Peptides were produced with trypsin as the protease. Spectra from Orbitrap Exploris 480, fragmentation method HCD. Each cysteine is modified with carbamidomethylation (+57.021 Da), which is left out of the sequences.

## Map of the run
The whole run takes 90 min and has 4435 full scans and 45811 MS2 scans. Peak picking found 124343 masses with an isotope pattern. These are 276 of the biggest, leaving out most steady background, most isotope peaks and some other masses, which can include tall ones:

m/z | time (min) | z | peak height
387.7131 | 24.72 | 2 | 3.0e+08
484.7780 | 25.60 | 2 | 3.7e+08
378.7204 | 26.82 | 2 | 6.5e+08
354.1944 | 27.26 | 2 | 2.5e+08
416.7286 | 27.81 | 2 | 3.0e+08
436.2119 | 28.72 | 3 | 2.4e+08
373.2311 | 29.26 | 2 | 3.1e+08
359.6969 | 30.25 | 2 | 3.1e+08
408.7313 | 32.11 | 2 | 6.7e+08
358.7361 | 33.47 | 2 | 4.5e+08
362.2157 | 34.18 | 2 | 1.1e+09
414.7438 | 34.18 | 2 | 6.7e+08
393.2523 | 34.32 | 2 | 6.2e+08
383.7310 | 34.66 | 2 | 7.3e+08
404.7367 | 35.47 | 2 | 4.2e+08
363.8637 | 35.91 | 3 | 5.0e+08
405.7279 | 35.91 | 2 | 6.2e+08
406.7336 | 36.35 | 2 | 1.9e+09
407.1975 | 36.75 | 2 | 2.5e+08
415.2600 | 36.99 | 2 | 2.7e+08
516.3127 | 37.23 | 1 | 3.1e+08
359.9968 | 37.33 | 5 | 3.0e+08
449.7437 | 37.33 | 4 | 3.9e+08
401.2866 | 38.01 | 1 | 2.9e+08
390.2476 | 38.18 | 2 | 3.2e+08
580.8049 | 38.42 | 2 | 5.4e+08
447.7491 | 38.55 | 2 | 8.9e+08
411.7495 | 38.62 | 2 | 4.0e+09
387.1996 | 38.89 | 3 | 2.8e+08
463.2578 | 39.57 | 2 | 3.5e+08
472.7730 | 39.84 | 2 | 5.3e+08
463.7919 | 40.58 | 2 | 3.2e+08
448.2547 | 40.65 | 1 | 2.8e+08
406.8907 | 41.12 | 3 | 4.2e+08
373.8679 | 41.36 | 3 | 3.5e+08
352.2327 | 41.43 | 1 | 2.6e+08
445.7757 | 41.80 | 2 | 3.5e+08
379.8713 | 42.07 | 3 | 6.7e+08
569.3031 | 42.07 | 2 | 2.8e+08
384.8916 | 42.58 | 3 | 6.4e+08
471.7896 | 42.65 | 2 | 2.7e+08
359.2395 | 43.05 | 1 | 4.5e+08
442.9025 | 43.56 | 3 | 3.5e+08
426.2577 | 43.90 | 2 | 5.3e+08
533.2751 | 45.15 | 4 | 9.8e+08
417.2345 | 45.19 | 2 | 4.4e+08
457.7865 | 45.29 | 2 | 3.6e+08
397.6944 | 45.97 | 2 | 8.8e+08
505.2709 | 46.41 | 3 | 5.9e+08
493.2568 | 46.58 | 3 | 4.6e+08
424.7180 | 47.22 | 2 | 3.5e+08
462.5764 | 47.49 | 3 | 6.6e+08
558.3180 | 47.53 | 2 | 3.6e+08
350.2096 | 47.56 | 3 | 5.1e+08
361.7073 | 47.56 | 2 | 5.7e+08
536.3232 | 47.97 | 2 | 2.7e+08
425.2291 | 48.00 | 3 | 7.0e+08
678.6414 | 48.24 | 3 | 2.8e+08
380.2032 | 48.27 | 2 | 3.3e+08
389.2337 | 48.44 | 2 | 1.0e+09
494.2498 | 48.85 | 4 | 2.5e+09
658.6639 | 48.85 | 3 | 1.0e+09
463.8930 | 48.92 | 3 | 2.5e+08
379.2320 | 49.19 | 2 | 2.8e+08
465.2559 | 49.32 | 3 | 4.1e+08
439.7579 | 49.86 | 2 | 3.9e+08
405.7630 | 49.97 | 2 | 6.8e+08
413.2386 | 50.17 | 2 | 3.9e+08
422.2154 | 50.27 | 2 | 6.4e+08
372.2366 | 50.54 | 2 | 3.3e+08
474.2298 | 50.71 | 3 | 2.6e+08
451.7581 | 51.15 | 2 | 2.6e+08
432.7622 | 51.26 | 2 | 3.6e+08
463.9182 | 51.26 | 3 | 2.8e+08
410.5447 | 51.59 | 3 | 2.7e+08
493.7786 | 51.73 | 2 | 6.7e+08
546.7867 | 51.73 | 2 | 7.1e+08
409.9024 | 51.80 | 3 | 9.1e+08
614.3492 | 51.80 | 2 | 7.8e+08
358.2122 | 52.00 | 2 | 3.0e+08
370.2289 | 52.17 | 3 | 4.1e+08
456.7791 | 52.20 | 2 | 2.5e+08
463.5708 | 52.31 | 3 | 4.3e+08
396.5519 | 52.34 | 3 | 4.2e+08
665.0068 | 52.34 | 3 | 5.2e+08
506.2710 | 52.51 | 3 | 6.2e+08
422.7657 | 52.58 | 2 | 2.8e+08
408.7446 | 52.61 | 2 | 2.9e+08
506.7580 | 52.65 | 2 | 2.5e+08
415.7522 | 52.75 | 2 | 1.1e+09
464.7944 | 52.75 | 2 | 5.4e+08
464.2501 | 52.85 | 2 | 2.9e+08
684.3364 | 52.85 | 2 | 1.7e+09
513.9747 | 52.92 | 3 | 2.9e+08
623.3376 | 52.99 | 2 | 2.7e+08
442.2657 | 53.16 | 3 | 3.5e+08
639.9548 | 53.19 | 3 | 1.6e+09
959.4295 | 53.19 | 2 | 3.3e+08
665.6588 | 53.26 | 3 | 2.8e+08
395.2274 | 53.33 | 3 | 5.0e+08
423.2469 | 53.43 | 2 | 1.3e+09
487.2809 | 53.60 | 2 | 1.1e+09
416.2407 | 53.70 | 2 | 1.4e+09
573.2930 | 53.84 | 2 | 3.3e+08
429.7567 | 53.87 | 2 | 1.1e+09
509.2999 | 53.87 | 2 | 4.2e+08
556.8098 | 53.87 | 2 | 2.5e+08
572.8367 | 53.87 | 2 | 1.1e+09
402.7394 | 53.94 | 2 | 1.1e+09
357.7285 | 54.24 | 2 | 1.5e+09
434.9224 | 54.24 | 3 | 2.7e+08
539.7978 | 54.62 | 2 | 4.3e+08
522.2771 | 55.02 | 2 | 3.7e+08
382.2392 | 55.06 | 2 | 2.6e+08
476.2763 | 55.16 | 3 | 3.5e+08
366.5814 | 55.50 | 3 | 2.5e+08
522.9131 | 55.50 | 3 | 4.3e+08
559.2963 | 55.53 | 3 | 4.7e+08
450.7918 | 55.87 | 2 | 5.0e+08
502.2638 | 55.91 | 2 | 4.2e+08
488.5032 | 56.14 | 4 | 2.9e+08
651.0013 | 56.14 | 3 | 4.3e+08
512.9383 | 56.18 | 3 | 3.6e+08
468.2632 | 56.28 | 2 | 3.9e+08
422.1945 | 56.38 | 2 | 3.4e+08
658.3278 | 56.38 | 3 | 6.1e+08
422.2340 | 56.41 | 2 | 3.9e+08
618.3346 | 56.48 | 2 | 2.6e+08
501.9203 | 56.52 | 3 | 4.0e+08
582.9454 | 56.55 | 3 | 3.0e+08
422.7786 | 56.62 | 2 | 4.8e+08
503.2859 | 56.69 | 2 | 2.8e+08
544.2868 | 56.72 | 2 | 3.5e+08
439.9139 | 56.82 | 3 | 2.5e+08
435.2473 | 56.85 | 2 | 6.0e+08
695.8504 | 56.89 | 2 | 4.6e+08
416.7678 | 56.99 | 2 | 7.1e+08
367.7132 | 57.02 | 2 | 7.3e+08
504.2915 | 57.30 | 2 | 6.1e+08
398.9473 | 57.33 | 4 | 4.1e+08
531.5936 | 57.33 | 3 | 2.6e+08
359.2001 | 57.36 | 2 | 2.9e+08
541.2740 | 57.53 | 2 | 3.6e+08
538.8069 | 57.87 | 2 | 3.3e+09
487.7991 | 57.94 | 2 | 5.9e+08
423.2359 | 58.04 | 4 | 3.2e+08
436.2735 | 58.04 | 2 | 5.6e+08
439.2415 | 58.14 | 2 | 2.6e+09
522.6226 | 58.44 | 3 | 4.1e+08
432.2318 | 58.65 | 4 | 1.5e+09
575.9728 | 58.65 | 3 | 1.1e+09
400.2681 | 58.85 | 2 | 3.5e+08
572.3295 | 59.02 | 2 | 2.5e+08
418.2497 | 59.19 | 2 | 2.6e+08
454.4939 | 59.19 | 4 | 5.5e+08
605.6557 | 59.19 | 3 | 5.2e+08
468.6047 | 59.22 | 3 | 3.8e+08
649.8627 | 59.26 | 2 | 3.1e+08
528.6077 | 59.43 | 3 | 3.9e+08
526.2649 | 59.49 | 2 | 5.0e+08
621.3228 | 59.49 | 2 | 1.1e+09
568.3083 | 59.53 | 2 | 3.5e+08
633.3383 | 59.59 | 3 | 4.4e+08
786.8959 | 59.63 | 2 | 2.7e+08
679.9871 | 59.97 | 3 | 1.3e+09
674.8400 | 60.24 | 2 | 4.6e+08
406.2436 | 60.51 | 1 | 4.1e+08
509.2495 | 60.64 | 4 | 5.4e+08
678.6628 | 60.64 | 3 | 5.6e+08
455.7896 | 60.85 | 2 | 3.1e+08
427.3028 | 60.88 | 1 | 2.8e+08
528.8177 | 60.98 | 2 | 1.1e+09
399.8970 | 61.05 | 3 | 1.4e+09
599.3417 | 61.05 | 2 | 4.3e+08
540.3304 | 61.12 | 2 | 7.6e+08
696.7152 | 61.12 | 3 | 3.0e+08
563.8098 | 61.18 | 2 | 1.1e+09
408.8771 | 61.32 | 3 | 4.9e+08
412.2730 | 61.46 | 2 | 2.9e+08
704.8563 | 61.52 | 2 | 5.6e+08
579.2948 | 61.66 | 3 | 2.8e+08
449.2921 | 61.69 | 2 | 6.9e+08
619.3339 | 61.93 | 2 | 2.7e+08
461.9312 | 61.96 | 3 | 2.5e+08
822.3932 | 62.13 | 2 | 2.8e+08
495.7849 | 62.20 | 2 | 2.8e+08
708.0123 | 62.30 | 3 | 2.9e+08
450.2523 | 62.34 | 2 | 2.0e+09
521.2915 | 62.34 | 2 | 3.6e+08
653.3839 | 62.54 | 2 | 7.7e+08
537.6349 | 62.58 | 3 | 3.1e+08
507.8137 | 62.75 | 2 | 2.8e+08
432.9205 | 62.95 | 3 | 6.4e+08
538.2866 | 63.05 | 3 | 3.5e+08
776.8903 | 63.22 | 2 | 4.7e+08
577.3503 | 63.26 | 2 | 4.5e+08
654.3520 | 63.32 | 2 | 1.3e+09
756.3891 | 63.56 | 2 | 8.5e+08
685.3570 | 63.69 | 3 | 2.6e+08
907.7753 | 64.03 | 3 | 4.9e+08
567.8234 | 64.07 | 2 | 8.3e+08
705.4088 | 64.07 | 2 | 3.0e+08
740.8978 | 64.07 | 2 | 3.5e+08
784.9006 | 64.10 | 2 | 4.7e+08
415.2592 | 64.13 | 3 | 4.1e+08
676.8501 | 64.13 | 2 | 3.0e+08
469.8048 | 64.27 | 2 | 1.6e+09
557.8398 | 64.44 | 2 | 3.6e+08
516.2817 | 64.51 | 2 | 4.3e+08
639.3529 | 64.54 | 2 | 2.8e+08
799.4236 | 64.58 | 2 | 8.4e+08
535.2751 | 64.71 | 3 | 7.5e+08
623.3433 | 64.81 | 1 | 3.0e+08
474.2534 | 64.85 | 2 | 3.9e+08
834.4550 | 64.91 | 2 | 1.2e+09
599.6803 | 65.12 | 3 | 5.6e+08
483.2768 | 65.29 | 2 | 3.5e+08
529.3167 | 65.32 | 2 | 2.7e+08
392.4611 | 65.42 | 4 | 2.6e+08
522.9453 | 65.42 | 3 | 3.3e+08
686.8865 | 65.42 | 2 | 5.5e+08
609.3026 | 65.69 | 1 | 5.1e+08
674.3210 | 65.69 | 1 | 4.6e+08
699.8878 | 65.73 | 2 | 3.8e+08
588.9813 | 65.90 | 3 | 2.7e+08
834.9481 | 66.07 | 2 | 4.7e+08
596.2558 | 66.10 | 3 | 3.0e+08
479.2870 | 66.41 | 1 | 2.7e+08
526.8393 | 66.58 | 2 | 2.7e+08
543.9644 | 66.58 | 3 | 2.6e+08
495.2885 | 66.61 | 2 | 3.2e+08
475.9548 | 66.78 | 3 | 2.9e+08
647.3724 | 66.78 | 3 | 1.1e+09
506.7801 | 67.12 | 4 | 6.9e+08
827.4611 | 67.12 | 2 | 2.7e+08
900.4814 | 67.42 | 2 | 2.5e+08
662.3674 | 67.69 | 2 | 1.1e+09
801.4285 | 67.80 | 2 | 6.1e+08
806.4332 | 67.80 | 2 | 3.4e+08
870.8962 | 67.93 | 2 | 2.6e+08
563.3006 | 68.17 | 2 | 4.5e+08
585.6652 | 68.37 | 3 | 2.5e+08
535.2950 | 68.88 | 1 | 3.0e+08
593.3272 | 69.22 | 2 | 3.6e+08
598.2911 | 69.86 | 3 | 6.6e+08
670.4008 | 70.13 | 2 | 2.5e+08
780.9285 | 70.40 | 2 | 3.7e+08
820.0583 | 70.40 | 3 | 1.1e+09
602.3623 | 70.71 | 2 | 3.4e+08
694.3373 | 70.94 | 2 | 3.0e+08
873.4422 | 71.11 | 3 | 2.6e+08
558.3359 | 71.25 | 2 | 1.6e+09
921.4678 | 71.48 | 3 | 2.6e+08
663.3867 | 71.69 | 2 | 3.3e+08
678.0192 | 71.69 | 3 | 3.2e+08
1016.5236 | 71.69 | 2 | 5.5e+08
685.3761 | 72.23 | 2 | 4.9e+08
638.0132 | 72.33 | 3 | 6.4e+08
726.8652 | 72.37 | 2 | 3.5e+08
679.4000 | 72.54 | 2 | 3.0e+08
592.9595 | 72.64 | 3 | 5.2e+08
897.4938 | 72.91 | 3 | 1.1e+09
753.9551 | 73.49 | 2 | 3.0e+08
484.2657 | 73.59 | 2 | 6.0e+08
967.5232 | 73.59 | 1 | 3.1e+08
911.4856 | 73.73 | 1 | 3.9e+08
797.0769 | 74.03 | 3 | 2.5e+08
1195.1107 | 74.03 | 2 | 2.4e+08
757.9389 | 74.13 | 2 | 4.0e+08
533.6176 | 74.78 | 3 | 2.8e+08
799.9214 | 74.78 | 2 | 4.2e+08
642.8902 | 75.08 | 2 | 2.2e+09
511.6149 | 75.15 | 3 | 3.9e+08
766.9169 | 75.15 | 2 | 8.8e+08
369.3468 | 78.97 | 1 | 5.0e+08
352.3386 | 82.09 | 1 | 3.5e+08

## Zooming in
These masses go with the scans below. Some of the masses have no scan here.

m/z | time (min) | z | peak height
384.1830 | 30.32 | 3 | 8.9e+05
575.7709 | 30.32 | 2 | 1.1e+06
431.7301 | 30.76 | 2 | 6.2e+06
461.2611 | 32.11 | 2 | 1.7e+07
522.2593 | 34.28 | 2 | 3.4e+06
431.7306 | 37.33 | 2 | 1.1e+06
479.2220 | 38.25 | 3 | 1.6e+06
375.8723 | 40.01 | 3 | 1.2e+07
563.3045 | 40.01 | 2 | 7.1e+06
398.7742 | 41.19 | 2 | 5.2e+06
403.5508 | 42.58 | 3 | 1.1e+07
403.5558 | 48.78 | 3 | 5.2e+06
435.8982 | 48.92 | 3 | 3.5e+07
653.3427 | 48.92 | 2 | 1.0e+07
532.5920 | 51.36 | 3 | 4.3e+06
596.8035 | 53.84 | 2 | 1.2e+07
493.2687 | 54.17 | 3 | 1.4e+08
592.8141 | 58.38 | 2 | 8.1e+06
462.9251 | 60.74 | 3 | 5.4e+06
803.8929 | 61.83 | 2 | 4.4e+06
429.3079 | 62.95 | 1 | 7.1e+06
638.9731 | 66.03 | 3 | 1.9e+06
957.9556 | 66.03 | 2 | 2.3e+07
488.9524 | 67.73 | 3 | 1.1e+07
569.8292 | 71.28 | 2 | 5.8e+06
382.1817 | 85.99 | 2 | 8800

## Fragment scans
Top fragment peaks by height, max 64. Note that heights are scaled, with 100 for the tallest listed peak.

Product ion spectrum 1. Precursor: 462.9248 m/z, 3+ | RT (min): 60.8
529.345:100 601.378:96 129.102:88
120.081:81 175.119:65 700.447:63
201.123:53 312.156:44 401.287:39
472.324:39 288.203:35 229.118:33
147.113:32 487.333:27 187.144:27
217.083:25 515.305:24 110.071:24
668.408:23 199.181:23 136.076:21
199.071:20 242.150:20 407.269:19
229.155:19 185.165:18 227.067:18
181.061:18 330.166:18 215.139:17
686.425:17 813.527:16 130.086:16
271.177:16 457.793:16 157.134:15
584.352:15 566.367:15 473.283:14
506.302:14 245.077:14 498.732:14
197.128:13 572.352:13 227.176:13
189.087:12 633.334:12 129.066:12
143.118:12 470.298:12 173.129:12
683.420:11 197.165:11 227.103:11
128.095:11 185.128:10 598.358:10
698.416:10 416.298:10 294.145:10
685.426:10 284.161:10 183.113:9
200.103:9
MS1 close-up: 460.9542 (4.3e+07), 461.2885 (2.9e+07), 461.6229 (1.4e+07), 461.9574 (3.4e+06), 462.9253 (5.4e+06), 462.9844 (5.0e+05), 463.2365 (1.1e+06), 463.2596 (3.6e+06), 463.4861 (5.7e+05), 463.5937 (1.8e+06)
Match: EDIDTLVNAIRK, confident, 99%
Peaks accounted for:
601.378: y(5)
129.102: y(1)-H2O
700.447: y(6)
147.113: y(1)
487.333: y(4)
217.083: a(2)
515.305: y(9) 2+
407.269: y(7) 2+
227.067: b(2)-H2O
330.166: a(3)
813.527: y(7)
130.086: y(1)-NH3
457.793: y(8) 2+
584.352: y(5)-NH3
506.302: y(9)-H2O 2+
245.077: b(2)
683.420: y(6)-NH3
416.298: y(3)

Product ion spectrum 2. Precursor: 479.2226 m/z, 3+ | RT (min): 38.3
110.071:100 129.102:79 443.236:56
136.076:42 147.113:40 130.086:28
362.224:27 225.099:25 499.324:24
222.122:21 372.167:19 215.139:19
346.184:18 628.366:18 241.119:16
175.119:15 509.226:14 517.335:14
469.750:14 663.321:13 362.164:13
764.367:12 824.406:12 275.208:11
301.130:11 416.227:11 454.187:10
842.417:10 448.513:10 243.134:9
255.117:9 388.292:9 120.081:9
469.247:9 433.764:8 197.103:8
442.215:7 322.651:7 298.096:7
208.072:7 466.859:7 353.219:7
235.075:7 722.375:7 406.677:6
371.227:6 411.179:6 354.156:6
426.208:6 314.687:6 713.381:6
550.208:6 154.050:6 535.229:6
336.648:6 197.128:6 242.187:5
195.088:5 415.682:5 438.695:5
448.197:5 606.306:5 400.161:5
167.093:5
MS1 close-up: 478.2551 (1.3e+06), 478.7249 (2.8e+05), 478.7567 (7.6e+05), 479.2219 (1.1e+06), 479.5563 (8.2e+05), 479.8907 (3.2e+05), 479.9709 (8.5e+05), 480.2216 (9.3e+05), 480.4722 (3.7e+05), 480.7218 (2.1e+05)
Match: SHFYHTGYPGGGR, confident, 99%
Peaks accounted for:
110.071: imm. H
443.236: y(5)
136.076: imm. Y
225.099: b(2)
222.122: y(5) 2+
372.167: b(3)
346.184: y(4)
175.119: y(1)
663.321: y(7)
764.367: y(8)
301.130: YH internal
120.081: imm. F
197.103: a(2)
442.215: y(9)-H2O 2+
406.677: b(7)-H2O 2+
354.156: b(3)-H2O
426.208: y(5)-NH3
535.229: b(4)
336.648: b(5) 2+
415.682: b(7) 2+
448.197: HFY internal

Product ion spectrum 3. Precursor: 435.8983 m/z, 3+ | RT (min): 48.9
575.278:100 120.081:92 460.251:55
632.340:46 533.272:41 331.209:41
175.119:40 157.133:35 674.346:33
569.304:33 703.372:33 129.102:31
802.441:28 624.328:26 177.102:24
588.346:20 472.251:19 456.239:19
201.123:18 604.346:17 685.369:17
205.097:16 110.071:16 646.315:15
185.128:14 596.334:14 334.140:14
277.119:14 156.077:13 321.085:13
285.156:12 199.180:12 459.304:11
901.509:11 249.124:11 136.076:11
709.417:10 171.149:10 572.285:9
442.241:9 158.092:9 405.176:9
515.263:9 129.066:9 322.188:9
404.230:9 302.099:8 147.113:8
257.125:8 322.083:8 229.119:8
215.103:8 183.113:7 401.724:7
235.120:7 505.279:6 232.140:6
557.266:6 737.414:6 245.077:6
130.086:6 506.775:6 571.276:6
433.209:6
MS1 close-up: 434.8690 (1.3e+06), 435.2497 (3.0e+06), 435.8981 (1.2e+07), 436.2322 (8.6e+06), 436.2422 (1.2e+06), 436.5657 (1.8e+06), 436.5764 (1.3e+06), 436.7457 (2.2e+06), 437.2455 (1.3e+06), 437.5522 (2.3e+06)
Match: KAGFEVVDEGVR, confident, 99%
Peaks accounted for:
575.278: y(5)
120.081: b(3)-H2O 2+
460.251: y(4)
632.340: b(6)
533.272: b(5)
331.209: y(3)
175.119: y(1)
674.346: y(6)
177.102: GF-CO internal
201.123: EV-CO internal
604.346: a(6)
205.097: GF internal
334.140: GFE internal
277.119: FE internal
249.124: FE-CO internal
442.241: y(4)-H2O
158.092: y(1)-NH3
405.176: AGFE internal
515.263: b(5)-H2O
129.066: AG internal
404.230: b(4)
302.099: DEG internal
229.119: EV internal
215.103: VD internal
183.113: b(2)-NH3
505.279: a(5)
557.266: y(5)-H2O
245.077: DE internal
433.209: GFEV internal

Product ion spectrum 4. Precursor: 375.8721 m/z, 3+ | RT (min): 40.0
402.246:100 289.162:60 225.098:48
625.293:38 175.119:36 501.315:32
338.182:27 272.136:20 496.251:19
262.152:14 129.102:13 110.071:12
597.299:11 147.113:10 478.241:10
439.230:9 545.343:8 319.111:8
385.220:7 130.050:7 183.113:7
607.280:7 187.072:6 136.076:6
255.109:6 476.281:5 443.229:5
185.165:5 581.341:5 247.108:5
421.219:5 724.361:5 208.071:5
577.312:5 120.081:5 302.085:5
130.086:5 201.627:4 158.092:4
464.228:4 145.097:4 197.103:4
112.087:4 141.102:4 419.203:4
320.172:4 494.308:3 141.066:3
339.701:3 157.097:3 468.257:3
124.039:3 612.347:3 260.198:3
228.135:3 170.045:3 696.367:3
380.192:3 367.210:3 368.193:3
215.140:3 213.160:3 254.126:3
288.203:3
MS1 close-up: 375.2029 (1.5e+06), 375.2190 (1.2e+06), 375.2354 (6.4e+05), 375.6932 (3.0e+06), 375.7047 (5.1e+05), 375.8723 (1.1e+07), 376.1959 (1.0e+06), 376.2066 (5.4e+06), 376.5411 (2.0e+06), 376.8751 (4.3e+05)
Match: SHLTGEVINR, confident, 99%
Peaks accounted for:
402.246: y(3)
289.162: y(2)
225.098: b(2)
625.293: b(6)
175.119: y(1)
501.315: y(4)
338.182: b(3)
272.136: y(2)-NH3
496.251: b(5)
110.071: imm. H
597.299: a(6)
478.241: b(5)-H2O
439.230: b(4)
385.220: y(3)-NH3
607.280: b(6)-H2O
187.072: GE internal
185.165: VI-CO internal
421.219: b(4)-H2O
724.361: b(7)
201.627: y(3) 2+
158.092: y(1)-NH3
197.103: a(2)
112.087: imm. R-NH3
320.172: b(3)-H2O
468.257: a(5)
612.347: y(5)-H2O
228.135: IN internal
696.367: a(7)
215.140: LT internal
213.160: VI internal

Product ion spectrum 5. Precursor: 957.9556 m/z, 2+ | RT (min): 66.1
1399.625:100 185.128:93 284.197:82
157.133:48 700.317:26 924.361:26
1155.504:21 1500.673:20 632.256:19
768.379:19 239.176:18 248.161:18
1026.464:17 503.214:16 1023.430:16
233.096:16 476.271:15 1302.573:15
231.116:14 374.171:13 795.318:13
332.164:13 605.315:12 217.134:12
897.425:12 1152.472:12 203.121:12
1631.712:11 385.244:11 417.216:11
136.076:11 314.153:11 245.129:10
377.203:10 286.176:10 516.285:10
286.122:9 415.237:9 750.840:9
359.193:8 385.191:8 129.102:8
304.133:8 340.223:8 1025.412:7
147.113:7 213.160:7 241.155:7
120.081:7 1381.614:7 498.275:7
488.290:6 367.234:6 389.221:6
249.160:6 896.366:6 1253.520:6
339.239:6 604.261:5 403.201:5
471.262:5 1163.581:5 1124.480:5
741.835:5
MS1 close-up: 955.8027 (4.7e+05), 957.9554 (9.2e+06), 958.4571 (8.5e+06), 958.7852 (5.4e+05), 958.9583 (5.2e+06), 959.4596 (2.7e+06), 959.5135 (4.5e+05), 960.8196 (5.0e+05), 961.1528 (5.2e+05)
Match: ALVMTPFEEEYEVETK, confident, 99%
Peaks accounted for:
1399.625: y(11)
185.128: b(2)
284.197: b(3)
157.133: a(2)
700.317: y(11) 2+
1155.504: y(9)
1500.673: y(12)
632.256: PFEEE internal
768.379: y(6)
248.161: y(2)
1026.464: y(8)
503.214: PFEE internal
233.096: MT internal
476.271: y(4)
1302.573: y(10)
231.116: VM internal
374.171: PFE internal
795.318: PFEEEY internal
332.164: VMT internal
605.315: y(5)
217.134: PF-CO internal
897.425: y(7)
203.121: VM-CO internal
1631.712: y(13)
136.076: imm. Y
314.153: VMT-H2O internal
245.129: PF internal
377.203: y(3)
516.285: b(5)
415.237: b(4)
750.840: y(12) 2+
359.193: y(3)-H2O
129.102: y(1)-H2O
147.113: y(1)
213.160: LV internal
120.081: imm. F
1381.614: y(11)-H2O
498.275: b(5)-H2O
488.290: a(5)
741.835: y(12)-H2O 2+

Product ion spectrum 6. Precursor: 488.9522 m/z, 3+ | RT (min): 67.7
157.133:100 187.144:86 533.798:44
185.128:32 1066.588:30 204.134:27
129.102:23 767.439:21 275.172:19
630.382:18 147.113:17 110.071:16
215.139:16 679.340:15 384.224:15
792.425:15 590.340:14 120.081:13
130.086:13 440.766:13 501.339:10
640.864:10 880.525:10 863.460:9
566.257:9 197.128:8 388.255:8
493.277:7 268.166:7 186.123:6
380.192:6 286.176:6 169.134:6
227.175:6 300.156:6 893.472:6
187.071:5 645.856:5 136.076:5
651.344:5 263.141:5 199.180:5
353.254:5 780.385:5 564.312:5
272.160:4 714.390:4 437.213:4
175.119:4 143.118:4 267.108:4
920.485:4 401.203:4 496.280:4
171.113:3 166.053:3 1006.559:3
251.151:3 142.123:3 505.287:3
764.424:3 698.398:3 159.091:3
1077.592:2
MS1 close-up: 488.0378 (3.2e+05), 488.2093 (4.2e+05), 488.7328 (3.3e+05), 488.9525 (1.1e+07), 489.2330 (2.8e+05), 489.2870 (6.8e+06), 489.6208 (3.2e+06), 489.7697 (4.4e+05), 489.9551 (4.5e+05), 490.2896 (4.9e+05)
Match: ALTIGELHELLAGK, confident, 99%
Peaks accounted for:
157.133: a(2)
187.144: LT-CO internal
533.798: y(10) 2+
185.128: b(2)
1066.588: y(10)
204.134: y(2)
129.102: y(1)-H2O
767.439: y(7)
275.172: y(3)
630.382: y(6)
147.113: y(1)
110.071: imm. H
215.139: LT internal
384.224: y(7) 2+
590.340: y(11) 2+
130.086: y(1)-NH3
440.766: y(8) 2+
501.339: y(5)
640.864: y(12) 2+
880.525: y(8)
197.128: LT-H2O internal
388.255: y(4)
493.277: LHEL internal
268.166: b(3)-H2O
186.123: y(2)-H2O
380.192: ELH internal
286.176: b(3)
227.175: LL internal
300.156: IGE internal
187.071: GE internal
199.180: LL-CO internal
272.160: TIG internal
437.213: GELH internal
143.118: IG-CO internal
267.108: HE internal
401.203: TIGE internal
496.280: y(9)-H2O 2+
171.113: IG internal
251.151: LH internal
505.287: y(9) 2+
1077.592: b(10)

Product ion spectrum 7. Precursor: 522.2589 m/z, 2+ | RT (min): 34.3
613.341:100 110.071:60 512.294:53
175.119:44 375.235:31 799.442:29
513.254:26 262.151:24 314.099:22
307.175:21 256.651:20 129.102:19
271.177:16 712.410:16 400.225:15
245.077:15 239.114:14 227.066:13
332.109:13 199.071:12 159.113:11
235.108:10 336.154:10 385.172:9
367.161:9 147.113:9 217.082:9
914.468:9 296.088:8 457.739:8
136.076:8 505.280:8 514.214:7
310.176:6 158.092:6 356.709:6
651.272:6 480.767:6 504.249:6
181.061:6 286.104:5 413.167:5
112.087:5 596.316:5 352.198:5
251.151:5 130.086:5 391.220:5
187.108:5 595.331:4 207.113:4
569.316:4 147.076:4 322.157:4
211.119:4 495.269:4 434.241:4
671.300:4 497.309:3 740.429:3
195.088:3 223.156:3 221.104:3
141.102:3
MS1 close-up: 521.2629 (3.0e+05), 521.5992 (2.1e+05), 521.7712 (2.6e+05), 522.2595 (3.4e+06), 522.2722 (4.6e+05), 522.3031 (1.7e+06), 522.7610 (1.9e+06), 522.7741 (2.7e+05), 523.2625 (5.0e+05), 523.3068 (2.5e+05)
Match: EDSVTHISR, confident, 99%
Peaks accounted for:
613.341: y(5)
110.071: imm. H
512.294: y(4)
175.119: y(1)
375.235: y(3)
799.442: y(7)
513.254: precursor-H2O 2+
262.151: y(2)
314.099: b(3)-H2O
307.175: y(5) 2+
256.651: y(4) 2+
712.410: y(6)
400.225: y(7) 2+
245.077: b(2)
239.114: TH internal
227.066: b(2)-H2O
332.109: b(3)
159.113: SV-CO internal
217.082: a(2)
914.468: y(8)
457.739: y(8) 2+
514.214: b(5)-H2O
158.092: y(1)-NH3
356.709: y(6) 2+
651.272: b(6)-H2O
413.167: b(4)-H2O
112.087: imm. R-NH3
596.316: y(5)-NH3
352.198: THI internal
251.151: HI internal
391.220: y(7)-H2O 2+
187.108: SV internal
595.331: y(5)-H2O
211.119: TH-CO internal
495.269: y(4)-NH3
223.156: HI-CO internal
221.104: TH-H2O internal

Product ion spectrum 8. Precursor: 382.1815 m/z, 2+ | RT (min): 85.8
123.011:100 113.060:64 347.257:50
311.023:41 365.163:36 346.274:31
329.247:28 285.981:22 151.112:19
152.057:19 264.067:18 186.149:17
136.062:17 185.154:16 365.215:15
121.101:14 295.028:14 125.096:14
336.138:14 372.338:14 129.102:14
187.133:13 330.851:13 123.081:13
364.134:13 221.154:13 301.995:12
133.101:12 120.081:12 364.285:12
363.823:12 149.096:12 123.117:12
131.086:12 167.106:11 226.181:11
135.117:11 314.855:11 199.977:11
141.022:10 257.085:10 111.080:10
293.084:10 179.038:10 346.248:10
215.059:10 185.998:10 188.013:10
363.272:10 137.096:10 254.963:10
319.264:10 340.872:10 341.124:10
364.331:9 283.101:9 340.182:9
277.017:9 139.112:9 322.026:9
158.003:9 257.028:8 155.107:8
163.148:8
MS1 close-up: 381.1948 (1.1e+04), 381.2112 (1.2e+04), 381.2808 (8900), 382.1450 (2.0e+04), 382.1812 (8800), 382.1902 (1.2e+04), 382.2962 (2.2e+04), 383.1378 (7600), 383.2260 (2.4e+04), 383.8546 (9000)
Match: unknown

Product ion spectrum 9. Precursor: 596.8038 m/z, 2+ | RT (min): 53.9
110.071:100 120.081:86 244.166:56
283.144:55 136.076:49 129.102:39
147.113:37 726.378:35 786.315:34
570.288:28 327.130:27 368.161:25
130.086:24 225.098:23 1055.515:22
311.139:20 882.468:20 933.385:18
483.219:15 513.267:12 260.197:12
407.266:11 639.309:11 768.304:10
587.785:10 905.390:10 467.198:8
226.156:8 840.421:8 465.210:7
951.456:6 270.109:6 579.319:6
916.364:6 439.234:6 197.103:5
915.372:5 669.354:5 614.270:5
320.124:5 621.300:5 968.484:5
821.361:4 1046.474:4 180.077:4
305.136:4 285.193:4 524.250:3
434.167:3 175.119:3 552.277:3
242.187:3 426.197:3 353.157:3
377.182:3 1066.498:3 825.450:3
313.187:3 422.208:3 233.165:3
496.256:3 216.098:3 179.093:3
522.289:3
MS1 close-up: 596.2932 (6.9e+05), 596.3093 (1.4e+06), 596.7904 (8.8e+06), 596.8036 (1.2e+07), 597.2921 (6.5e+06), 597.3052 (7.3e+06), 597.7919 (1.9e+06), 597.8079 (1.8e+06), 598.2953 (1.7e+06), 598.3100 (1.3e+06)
Match: FYGVGVGPGDPK, confident, 99%
Peaks accounted for:
120.081: imm. F
244.166: y(2)
283.144: a(2)
136.076: imm. Y
129.102: y(1)-H2O
147.113: y(1)
726.378: y(8)
570.288: y(6)
327.130: GPGD internal
368.161: b(3)
130.086: y(1)-NH3
311.139: b(2)
882.468: y(10)
513.267: y(5)
226.156: y(2)-H2O
270.109: PGD internal
669.354: y(7)
524.250: b(5)
552.277: y(6)-H2O
377.182: YGVG internal
825.450: y(9)
313.187: GVGV internal
496.256: a(5)

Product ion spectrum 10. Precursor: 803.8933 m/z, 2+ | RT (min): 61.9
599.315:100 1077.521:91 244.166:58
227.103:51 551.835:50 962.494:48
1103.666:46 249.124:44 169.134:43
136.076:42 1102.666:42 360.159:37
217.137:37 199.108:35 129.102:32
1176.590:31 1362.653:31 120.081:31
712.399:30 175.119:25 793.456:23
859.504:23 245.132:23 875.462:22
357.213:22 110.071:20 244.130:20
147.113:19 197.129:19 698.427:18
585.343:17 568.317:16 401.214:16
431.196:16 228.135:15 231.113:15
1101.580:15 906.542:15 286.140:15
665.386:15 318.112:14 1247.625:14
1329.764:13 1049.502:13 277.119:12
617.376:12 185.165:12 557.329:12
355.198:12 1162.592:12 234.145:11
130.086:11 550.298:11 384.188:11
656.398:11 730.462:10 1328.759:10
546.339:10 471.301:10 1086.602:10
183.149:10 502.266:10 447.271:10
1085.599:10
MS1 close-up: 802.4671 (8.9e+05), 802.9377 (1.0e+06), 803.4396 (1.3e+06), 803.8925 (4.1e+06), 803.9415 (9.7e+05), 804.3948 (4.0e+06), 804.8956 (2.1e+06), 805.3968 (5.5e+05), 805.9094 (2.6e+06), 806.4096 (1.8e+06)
Match: LMDAVDSYIPTPER, confident, 99%
Peaks accounted for:
599.315: y(5)
1077.521: y(9)
962.494: y(8)
136.076: imm. Y
360.159: b(3)
217.137: a(2)
1176.590: y(10)
1362.653: y(12)
712.399: y(6)
175.119: y(1)
245.132: b(2)
875.462: y(7)
401.214: y(3)
431.196: b(4)
286.140: DAV internal
318.112: MDA internal
1247.625: y(11)
384.188: y(3)-NH3
502.266: y(4)

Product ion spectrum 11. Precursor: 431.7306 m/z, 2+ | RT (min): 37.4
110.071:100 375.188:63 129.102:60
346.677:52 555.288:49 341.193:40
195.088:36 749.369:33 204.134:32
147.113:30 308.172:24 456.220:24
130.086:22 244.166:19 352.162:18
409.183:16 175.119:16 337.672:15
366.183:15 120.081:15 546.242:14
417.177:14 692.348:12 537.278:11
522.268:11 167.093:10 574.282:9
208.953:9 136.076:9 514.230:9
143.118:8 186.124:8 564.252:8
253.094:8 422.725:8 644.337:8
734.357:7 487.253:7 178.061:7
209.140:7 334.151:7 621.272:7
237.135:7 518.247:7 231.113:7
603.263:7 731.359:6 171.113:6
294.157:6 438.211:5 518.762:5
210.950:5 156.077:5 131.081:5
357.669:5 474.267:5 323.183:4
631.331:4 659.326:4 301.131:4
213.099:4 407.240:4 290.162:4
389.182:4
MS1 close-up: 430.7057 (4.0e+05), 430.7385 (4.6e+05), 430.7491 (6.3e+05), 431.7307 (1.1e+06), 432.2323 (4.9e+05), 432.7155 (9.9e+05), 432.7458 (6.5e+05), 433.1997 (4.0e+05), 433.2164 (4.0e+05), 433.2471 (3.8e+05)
Match: DHVGHLGK, fairly confident, 85%
Peaks accounted for:
110.071: imm. H
129.102: y(1)-H2O
204.134: y(2)
147.113: y(1)
308.172: GHL internal
130.086: y(1)-NH3
352.162: b(3)
409.183: b(4)
546.242: b(5)
186.124: y(2)-H2O
253.094: b(2)
422.725: precursor-H2O 2+
334.151: b(3)-H2O
518.247: a(5)
294.157: HVG internal
631.331: a(6)
659.326: b(6)
407.240: VGHL internal

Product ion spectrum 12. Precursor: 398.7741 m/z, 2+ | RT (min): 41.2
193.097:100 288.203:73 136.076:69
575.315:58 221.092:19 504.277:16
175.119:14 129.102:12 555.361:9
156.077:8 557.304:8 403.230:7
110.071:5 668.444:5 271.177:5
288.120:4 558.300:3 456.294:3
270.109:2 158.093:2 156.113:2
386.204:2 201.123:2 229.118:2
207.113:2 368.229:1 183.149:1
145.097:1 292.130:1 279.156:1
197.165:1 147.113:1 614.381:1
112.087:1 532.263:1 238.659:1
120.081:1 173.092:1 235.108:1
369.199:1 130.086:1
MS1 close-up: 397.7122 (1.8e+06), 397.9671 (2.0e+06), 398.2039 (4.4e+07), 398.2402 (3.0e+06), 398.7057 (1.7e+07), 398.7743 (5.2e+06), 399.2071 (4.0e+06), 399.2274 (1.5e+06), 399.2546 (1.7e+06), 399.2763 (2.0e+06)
Match: KIVAPLR, fairly confident, 85%
Peaks accounted for:
288.203: y(2)
175.119: y(1)
555.361: y(5)
668.444: y(6)
271.177: y(2)-NH3
456.294: y(4)
158.093: y(1)-NH3
368.229: y(3)-NH3
112.087: imm. R-NH3

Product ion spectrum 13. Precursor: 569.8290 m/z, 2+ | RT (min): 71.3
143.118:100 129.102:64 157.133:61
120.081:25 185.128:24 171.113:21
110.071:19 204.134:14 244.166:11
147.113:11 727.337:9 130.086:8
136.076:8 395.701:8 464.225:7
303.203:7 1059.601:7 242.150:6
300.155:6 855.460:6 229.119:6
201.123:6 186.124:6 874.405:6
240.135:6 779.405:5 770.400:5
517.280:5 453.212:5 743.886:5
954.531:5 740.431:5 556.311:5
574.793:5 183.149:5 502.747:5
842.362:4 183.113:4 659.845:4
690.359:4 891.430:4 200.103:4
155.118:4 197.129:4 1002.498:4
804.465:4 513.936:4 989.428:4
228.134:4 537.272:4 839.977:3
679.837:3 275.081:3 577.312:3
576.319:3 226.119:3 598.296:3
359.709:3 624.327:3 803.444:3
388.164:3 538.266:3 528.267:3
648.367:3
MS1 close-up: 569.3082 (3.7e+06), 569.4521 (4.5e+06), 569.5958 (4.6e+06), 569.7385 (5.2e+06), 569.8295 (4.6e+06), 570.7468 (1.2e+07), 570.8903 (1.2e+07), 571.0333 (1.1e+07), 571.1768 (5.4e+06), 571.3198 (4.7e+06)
Match: ALVDLAYFVK, confident, 99%
Peaks accounted for:
129.102: y(1)-H2O
157.133: a(2)
120.081: imm. F
185.128: b(2)
147.113: y(1)
130.086: y(1)-NH3
136.076: imm. Y
300.155: DLA internal
855.460: y(7)
954.531: y(8)
740.431: y(6)
556.311: y(4)

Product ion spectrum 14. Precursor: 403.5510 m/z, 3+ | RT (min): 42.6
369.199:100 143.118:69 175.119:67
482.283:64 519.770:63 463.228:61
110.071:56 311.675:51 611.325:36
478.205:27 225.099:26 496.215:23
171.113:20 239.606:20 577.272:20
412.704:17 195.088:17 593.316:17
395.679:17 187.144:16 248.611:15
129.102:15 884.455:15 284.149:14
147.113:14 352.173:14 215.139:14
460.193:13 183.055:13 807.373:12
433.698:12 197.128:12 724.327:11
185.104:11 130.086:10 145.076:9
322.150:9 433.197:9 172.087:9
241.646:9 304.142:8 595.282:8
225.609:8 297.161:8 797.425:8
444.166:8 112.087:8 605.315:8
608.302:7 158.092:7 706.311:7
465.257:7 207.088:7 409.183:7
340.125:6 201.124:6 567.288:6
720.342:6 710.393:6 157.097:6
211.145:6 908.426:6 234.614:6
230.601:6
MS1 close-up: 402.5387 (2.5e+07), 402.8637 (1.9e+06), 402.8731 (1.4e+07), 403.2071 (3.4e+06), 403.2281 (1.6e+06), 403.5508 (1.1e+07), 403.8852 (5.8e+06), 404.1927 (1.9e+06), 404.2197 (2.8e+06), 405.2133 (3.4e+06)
Match: AVITSDGSFRR, fairly confident, 95%
Peaks accounted for:
143.118: a(2)
175.119: y(1)
519.770: y(9) 2+
463.228: y(8) 2+
311.675: y(5) 2+
171.113: b(2)
412.704: y(7) 2+
807.373: y(7)-NH3
112.087: imm. R-NH3
605.315: y(5)-NH3
158.092: y(1)-NH3
720.342: y(6)-NH3
908.426: y(8)-NH3

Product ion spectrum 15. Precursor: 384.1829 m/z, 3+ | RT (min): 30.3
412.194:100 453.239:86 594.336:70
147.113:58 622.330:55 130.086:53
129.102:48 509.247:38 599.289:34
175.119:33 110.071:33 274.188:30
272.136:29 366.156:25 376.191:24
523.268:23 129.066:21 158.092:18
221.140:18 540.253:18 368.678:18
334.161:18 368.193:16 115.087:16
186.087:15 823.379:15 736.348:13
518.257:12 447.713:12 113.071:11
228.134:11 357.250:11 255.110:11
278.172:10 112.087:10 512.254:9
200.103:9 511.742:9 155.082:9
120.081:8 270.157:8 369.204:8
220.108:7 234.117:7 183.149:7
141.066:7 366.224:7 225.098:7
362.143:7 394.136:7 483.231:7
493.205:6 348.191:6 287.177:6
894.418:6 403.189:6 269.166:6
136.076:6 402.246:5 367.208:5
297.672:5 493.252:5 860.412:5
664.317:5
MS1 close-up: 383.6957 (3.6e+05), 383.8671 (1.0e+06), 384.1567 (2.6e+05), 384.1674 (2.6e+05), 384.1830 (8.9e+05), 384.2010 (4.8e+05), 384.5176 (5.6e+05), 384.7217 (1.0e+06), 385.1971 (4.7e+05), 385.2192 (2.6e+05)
Match: AGGAASHSEHAR, confident, 99%
Peaks accounted for:
412.194: y(7) 2+
599.289: y(5)
175.119: y(1)
110.071: imm. H
129.066: b(2)
158.092: a(3)
540.253: y(11) 2+
368.678: y(6) 2+
186.087: b(3)
823.379: y(7)
736.348: y(6)
447.713: y(8) 2+
112.087: imm. R-NH3
512.254: y(4)
200.103: GAA internal
511.742: y(10) 2+
483.231: y(9) 2+
894.418: y(8)
403.189: y(7)-H2O 2+

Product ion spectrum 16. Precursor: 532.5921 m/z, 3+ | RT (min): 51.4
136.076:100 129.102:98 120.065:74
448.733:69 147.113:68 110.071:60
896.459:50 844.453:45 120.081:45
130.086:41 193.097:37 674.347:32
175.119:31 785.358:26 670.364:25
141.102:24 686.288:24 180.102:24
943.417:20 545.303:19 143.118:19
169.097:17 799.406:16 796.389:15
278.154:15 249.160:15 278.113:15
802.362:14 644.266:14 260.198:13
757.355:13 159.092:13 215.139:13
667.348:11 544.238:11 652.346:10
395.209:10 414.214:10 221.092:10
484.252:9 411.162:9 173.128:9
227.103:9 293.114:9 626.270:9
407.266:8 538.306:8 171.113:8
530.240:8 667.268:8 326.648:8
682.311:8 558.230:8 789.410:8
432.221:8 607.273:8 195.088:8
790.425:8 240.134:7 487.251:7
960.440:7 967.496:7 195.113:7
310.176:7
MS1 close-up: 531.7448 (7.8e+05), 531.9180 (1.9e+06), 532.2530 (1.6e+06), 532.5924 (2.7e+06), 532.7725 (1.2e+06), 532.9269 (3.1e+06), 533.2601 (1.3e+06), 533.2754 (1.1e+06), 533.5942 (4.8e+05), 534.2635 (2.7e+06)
Match: IYHDDLGEKYEIT, leaning, 80%
Peaks accounted for:
136.076: imm. Y
120.065: y(1)
110.071: imm. H
943.417: b(8)
249.160: a(2)
644.266: b(5)
757.355: b(6)
215.139: y(2)-H2O
414.214: b(3)
682.311: b(11) 2+

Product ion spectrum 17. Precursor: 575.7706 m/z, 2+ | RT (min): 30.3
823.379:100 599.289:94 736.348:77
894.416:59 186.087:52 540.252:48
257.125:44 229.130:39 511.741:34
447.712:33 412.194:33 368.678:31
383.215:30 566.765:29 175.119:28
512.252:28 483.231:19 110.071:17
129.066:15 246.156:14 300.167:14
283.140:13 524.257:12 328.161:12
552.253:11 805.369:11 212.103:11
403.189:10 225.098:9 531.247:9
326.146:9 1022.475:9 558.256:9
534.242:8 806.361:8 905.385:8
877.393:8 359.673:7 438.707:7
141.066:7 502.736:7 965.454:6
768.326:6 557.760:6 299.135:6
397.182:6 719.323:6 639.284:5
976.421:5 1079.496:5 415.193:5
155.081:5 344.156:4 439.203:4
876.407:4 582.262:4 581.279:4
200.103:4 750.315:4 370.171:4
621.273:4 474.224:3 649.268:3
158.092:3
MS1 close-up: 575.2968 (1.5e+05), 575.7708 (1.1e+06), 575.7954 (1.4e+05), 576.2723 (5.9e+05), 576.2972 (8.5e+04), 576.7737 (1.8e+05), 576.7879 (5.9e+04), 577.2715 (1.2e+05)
Same neutral mass as scan 15, at another charge and at about the same time. The peaks in common include that scan's y(6) 2+, y(7), y(7) 2+, y(8), y(8) 2+, y(9) 2+, y(10) 2+ and y(11) 2+.
Match: AGGAASHSEHAR, confident, 99%
Peaks accounted for:
823.379: y(7)
599.289: y(5)
736.348: y(6)
894.416: y(8)
186.087: b(3)
540.252: y(11) 2+
257.125: b(4)
229.130: y(2)-NH3
511.741: y(10) 2+
447.712: y(8) 2+
412.194: y(7) 2+
368.678: y(6) 2+
383.215: y(3)
566.765: precursor-H2O 2+
175.119: y(1)
512.252: y(4)
483.231: y(9) 2+
110.071: imm. H
129.066: b(2)
246.156: y(2)
300.167: a(5)
524.257: a(7)
328.161: b(5)
552.253: b(7)
805.369: y(7)-H2O
403.189: y(7)-H2O 2+
225.098: SH internal
531.247: y(11)-H2O 2+
1022.475: y(10)
534.242: b(7)-H2O
905.385: b(10)
877.393: y(8)-NH3
359.673: y(6)-H2O 2+
438.707: y(8)-H2O 2+
502.736: y(10)-H2O 2+
965.454: y(9)
768.326: b(9)
397.182: b(6)-H2O
719.323: y(6)-NH3
639.284: b(8)
976.421: b(11)
1079.496: y(11)
415.193: b(6)
439.203: y(8)-NH3 2+
876.407: y(8)-H2O
582.262: y(5)-NH3
581.279: y(5)-H2O
200.103: GAA internal
750.315: b(9)-H2O
621.273: b(8)-H2O
474.224: y(9)-H2O 2+
158.092: a(3)

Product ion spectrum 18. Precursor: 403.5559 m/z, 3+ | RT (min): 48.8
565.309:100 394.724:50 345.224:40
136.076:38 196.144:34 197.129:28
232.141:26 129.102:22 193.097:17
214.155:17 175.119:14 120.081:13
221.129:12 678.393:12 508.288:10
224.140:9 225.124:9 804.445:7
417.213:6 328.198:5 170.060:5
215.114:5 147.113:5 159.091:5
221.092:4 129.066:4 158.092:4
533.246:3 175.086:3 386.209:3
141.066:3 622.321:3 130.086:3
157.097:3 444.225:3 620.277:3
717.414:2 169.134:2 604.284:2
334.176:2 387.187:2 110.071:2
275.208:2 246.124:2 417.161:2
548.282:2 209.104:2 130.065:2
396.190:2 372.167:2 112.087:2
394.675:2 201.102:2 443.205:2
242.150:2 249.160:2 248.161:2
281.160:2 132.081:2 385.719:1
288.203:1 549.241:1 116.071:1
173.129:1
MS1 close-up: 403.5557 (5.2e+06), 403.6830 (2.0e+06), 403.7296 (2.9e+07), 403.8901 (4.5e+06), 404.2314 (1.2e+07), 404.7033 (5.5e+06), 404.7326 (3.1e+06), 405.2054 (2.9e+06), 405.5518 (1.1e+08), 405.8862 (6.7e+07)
Match: GVTFSAEELKK, tentative, 50%
Peaks accounted for:
129.102: a(2)
120.081: imm. F
804.445: y(7)
147.113: y(1)
130.086: y(1)-NH3
157.097: b(2)
717.414: y(6)
275.208: y(2)

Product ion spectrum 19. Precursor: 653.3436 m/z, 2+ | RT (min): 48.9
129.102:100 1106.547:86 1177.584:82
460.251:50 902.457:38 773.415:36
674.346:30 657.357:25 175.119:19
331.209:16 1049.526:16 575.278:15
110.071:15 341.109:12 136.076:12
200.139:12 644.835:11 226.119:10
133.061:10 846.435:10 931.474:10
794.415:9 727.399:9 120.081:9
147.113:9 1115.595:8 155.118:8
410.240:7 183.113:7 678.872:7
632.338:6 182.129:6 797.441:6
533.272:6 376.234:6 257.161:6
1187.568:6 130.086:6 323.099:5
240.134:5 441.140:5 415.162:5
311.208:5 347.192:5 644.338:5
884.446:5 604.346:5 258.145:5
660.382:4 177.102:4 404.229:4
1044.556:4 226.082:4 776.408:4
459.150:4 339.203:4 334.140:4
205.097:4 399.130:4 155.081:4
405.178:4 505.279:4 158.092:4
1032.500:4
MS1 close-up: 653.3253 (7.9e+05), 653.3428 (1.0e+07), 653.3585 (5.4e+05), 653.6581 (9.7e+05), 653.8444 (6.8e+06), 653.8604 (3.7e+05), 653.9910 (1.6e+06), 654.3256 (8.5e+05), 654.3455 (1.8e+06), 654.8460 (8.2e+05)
Same neutral mass as scan 3, in a different charge state and at about the same time. Recurring here: that scan's b(4), b(5), b(6), y(1), y(3), y(4), y(5) and y(6).
Match: KAGFEVVDEGVR, confident, 99%
Peaks accounted for:
1106.547: y(10)
1177.584: y(11)
460.251: y(4)
902.457: y(8)
773.415: y(7)
674.346: y(6)
175.119: y(1)
331.209: y(3)
1049.526: y(9)
575.278: y(5)
200.139: b(2)
644.835: precursor-NH3 2+
846.435: b(8)
120.081: imm. F
183.113: b(2)-NH3
632.338: b(6)
182.129: b(2)-H2O
533.272: b(5)
376.234: a(4)
257.161: b(3)
240.134: b(3)-NH3
644.338: precursor-H2O 2+
884.446: y(8)-H2O
604.346: a(6)
177.102: GF-CO internal
404.229: b(4)
334.140: GFE internal
205.097: GF internal
405.178: AGFE internal
505.279: a(5)
158.092: y(1)-NH3
1032.500: b(10)

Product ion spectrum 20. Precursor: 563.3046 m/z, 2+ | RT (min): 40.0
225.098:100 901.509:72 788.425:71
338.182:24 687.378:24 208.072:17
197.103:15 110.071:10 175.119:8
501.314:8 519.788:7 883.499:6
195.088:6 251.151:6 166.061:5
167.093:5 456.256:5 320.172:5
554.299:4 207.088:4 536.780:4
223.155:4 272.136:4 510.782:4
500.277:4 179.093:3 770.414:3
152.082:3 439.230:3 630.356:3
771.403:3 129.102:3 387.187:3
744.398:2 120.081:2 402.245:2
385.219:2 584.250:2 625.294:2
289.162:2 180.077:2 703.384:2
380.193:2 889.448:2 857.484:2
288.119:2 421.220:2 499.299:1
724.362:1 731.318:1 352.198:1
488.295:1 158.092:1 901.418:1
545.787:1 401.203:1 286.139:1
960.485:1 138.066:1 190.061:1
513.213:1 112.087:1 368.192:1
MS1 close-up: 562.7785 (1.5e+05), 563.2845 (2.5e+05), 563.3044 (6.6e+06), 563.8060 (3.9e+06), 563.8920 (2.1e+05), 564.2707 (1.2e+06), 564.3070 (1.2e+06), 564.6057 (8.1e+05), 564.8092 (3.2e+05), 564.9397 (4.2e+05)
Same neutral mass as scan 4, in a different charge state and at about the same time. The peaks in common include that scan's b(3), b(4), b(6), b(7), y(1), y(2), y(3) and y(4).
Match: SHLTGEVINR, confident, 99%
Peaks accounted for:
225.098: b(2)
901.509: y(8)
788.425: y(7)
338.182: b(3)
687.378: y(6)
197.103: a(2)
110.071: imm. H
175.119: y(1)
501.314: y(4)
519.788: y(9) 2+
883.499: y(8)-H2O
251.151: HL internal
320.172: b(3)-H2O
554.299: precursor-H2O 2+
207.088: b(2)-H2O
223.155: HL-CO internal
272.136: y(2)-NH3
510.782: y(9)-H2O 2+
770.414: y(7)-H2O
439.230: b(4)
630.356: y(5)
771.403: y(7)-NH3
387.187: TGEV internal
402.245: y(3)
385.219: y(3)-NH3
625.294: b(6)
289.162: y(2)
288.119: TGE internal
421.220: b(4)-H2O
724.362: b(7)
352.198: HLT internal
158.092: y(1)-NH3
401.203: LTGE internal
286.139: GEV internal
112.087: imm. R-NH3

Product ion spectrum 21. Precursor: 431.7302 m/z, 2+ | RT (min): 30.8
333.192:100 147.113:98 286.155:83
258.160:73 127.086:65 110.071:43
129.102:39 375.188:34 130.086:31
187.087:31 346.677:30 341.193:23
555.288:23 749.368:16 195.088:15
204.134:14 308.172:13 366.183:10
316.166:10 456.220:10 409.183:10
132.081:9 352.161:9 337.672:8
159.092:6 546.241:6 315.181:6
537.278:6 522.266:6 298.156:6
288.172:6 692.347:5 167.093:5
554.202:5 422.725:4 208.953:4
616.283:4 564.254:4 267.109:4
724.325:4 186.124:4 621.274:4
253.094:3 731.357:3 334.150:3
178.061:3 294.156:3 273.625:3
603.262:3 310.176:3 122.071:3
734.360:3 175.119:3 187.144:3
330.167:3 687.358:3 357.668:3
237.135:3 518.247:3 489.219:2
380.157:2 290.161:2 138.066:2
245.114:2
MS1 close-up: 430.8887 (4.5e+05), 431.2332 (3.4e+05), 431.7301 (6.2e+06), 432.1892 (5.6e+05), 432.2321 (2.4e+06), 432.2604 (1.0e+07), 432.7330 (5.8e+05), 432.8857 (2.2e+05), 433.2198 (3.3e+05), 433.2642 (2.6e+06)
The same precursor as scan 11, but 7 min earlier. The peaks in common include scan 11's b(2), b(3), b(4), b(5), y(1) and y(2).
Match: DHVGHLGK, leaning, 75%
Peaks accounted for:
147.113: y(1)
110.071: imm. H
129.102: y(1)-H2O
130.086: y(1)-NH3
204.134: y(2)
308.172: GHL internal
409.183: b(4)
352.161: b(3)
546.241: b(5)
422.725: precursor-H2O 2+
186.124: y(2)-H2O
253.094: b(2)
334.150: b(3)-H2O
294.156: HVG internal
273.625: b(5) 2+
330.167: b(6) 2+
518.247: a(5)

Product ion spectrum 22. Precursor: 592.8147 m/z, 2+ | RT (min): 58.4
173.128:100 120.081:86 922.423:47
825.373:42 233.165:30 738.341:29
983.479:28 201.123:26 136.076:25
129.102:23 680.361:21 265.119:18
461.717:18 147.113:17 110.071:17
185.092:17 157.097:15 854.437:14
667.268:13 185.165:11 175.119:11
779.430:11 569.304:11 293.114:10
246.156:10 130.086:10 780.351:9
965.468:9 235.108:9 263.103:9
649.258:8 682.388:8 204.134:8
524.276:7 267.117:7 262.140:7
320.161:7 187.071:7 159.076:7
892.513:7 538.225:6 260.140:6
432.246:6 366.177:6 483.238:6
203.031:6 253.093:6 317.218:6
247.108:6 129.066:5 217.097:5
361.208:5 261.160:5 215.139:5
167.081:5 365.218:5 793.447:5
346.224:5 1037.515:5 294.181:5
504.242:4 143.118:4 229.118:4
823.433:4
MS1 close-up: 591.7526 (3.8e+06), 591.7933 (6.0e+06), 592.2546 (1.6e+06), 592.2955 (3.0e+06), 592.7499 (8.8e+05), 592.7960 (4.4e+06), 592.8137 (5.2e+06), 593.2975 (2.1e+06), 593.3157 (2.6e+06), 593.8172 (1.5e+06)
Match: EYLVGVYVDK, confident, 99%
Peaks accounted for:
136.076: imm. Y
129.102: y(1)-H2O
680.361: y(6)
265.119: a(2)
147.113: y(1)
779.430: y(7)
293.114: b(2)
130.086: y(1)-NH3
524.276: y(4)
262.140: y(2)
892.513: y(8)
361.208: y(3)

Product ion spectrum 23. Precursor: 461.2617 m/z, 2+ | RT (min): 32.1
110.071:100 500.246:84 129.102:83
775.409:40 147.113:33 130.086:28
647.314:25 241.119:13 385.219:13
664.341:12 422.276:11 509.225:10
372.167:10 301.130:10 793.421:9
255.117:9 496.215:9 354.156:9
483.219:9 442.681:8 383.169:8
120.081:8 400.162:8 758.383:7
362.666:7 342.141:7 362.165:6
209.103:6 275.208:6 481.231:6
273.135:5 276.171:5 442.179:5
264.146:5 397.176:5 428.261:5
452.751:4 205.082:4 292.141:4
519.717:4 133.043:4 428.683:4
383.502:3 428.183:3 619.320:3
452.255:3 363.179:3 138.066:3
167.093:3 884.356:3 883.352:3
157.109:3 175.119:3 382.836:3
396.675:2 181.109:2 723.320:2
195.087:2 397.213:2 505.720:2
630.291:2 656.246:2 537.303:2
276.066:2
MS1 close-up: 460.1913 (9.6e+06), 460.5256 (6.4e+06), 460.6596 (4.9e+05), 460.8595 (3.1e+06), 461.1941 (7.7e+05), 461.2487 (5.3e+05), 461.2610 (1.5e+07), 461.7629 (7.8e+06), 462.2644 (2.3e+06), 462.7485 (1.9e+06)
Match: RIDDFKK, confident, 98%
Peaks accounted for:
500.246: b(4)
129.102: y(1)-H2O
775.409: b(6)
147.113: y(1)
130.086: y(1)-NH3
647.314: b(5)
385.219: b(3)
422.276: y(3)
483.219: b(4)-NH3
120.081: imm. F
758.383: b(6)-NH3
275.208: y(2)
452.751: precursor-NH3 2+
619.320: a(5)
452.255: precursor-H2O 2+
630.291: b(5)-NH3
537.303: y(4)

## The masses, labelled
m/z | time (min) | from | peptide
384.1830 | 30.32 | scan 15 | AGGAASHSEHAR
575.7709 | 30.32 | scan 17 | AGGAASHSEHAR
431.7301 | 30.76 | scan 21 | DHVGHLGK (uncertain)
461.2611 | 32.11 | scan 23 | RIDDFKK
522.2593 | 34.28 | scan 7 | EDSVTHISR
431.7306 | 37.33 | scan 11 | DHVGHLGK
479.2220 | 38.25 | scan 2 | SHFYHTGYPGGGR
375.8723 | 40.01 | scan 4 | SHLTGEVINR
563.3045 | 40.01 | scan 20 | SHLTGEVINR
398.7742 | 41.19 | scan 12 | KIVAPLR
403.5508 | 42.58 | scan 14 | AVITSDGSFRR
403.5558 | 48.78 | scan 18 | GVTFSAEELKK (uncertain)
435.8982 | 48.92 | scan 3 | KAGFEVVDEGVR
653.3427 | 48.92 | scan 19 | KAGFEVVDEGVR
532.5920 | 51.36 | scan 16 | IYHDDLGEKYEIT (uncertain)
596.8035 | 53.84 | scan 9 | FYGVGVGPGDPK
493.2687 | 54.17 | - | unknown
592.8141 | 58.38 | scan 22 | EYLVGVYVDK
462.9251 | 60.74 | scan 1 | EDIDTLVNAIRK
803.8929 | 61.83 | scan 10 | LMDAVDSYIPTPER
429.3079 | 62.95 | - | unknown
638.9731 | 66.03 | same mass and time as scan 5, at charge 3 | ALVMTPFEEEYEVETK
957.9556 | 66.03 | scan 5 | ALVMTPFEEEYEVETK
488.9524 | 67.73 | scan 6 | ALTIGELHELLAGK
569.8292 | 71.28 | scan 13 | ALVDLAYFVK
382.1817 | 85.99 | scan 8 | unknown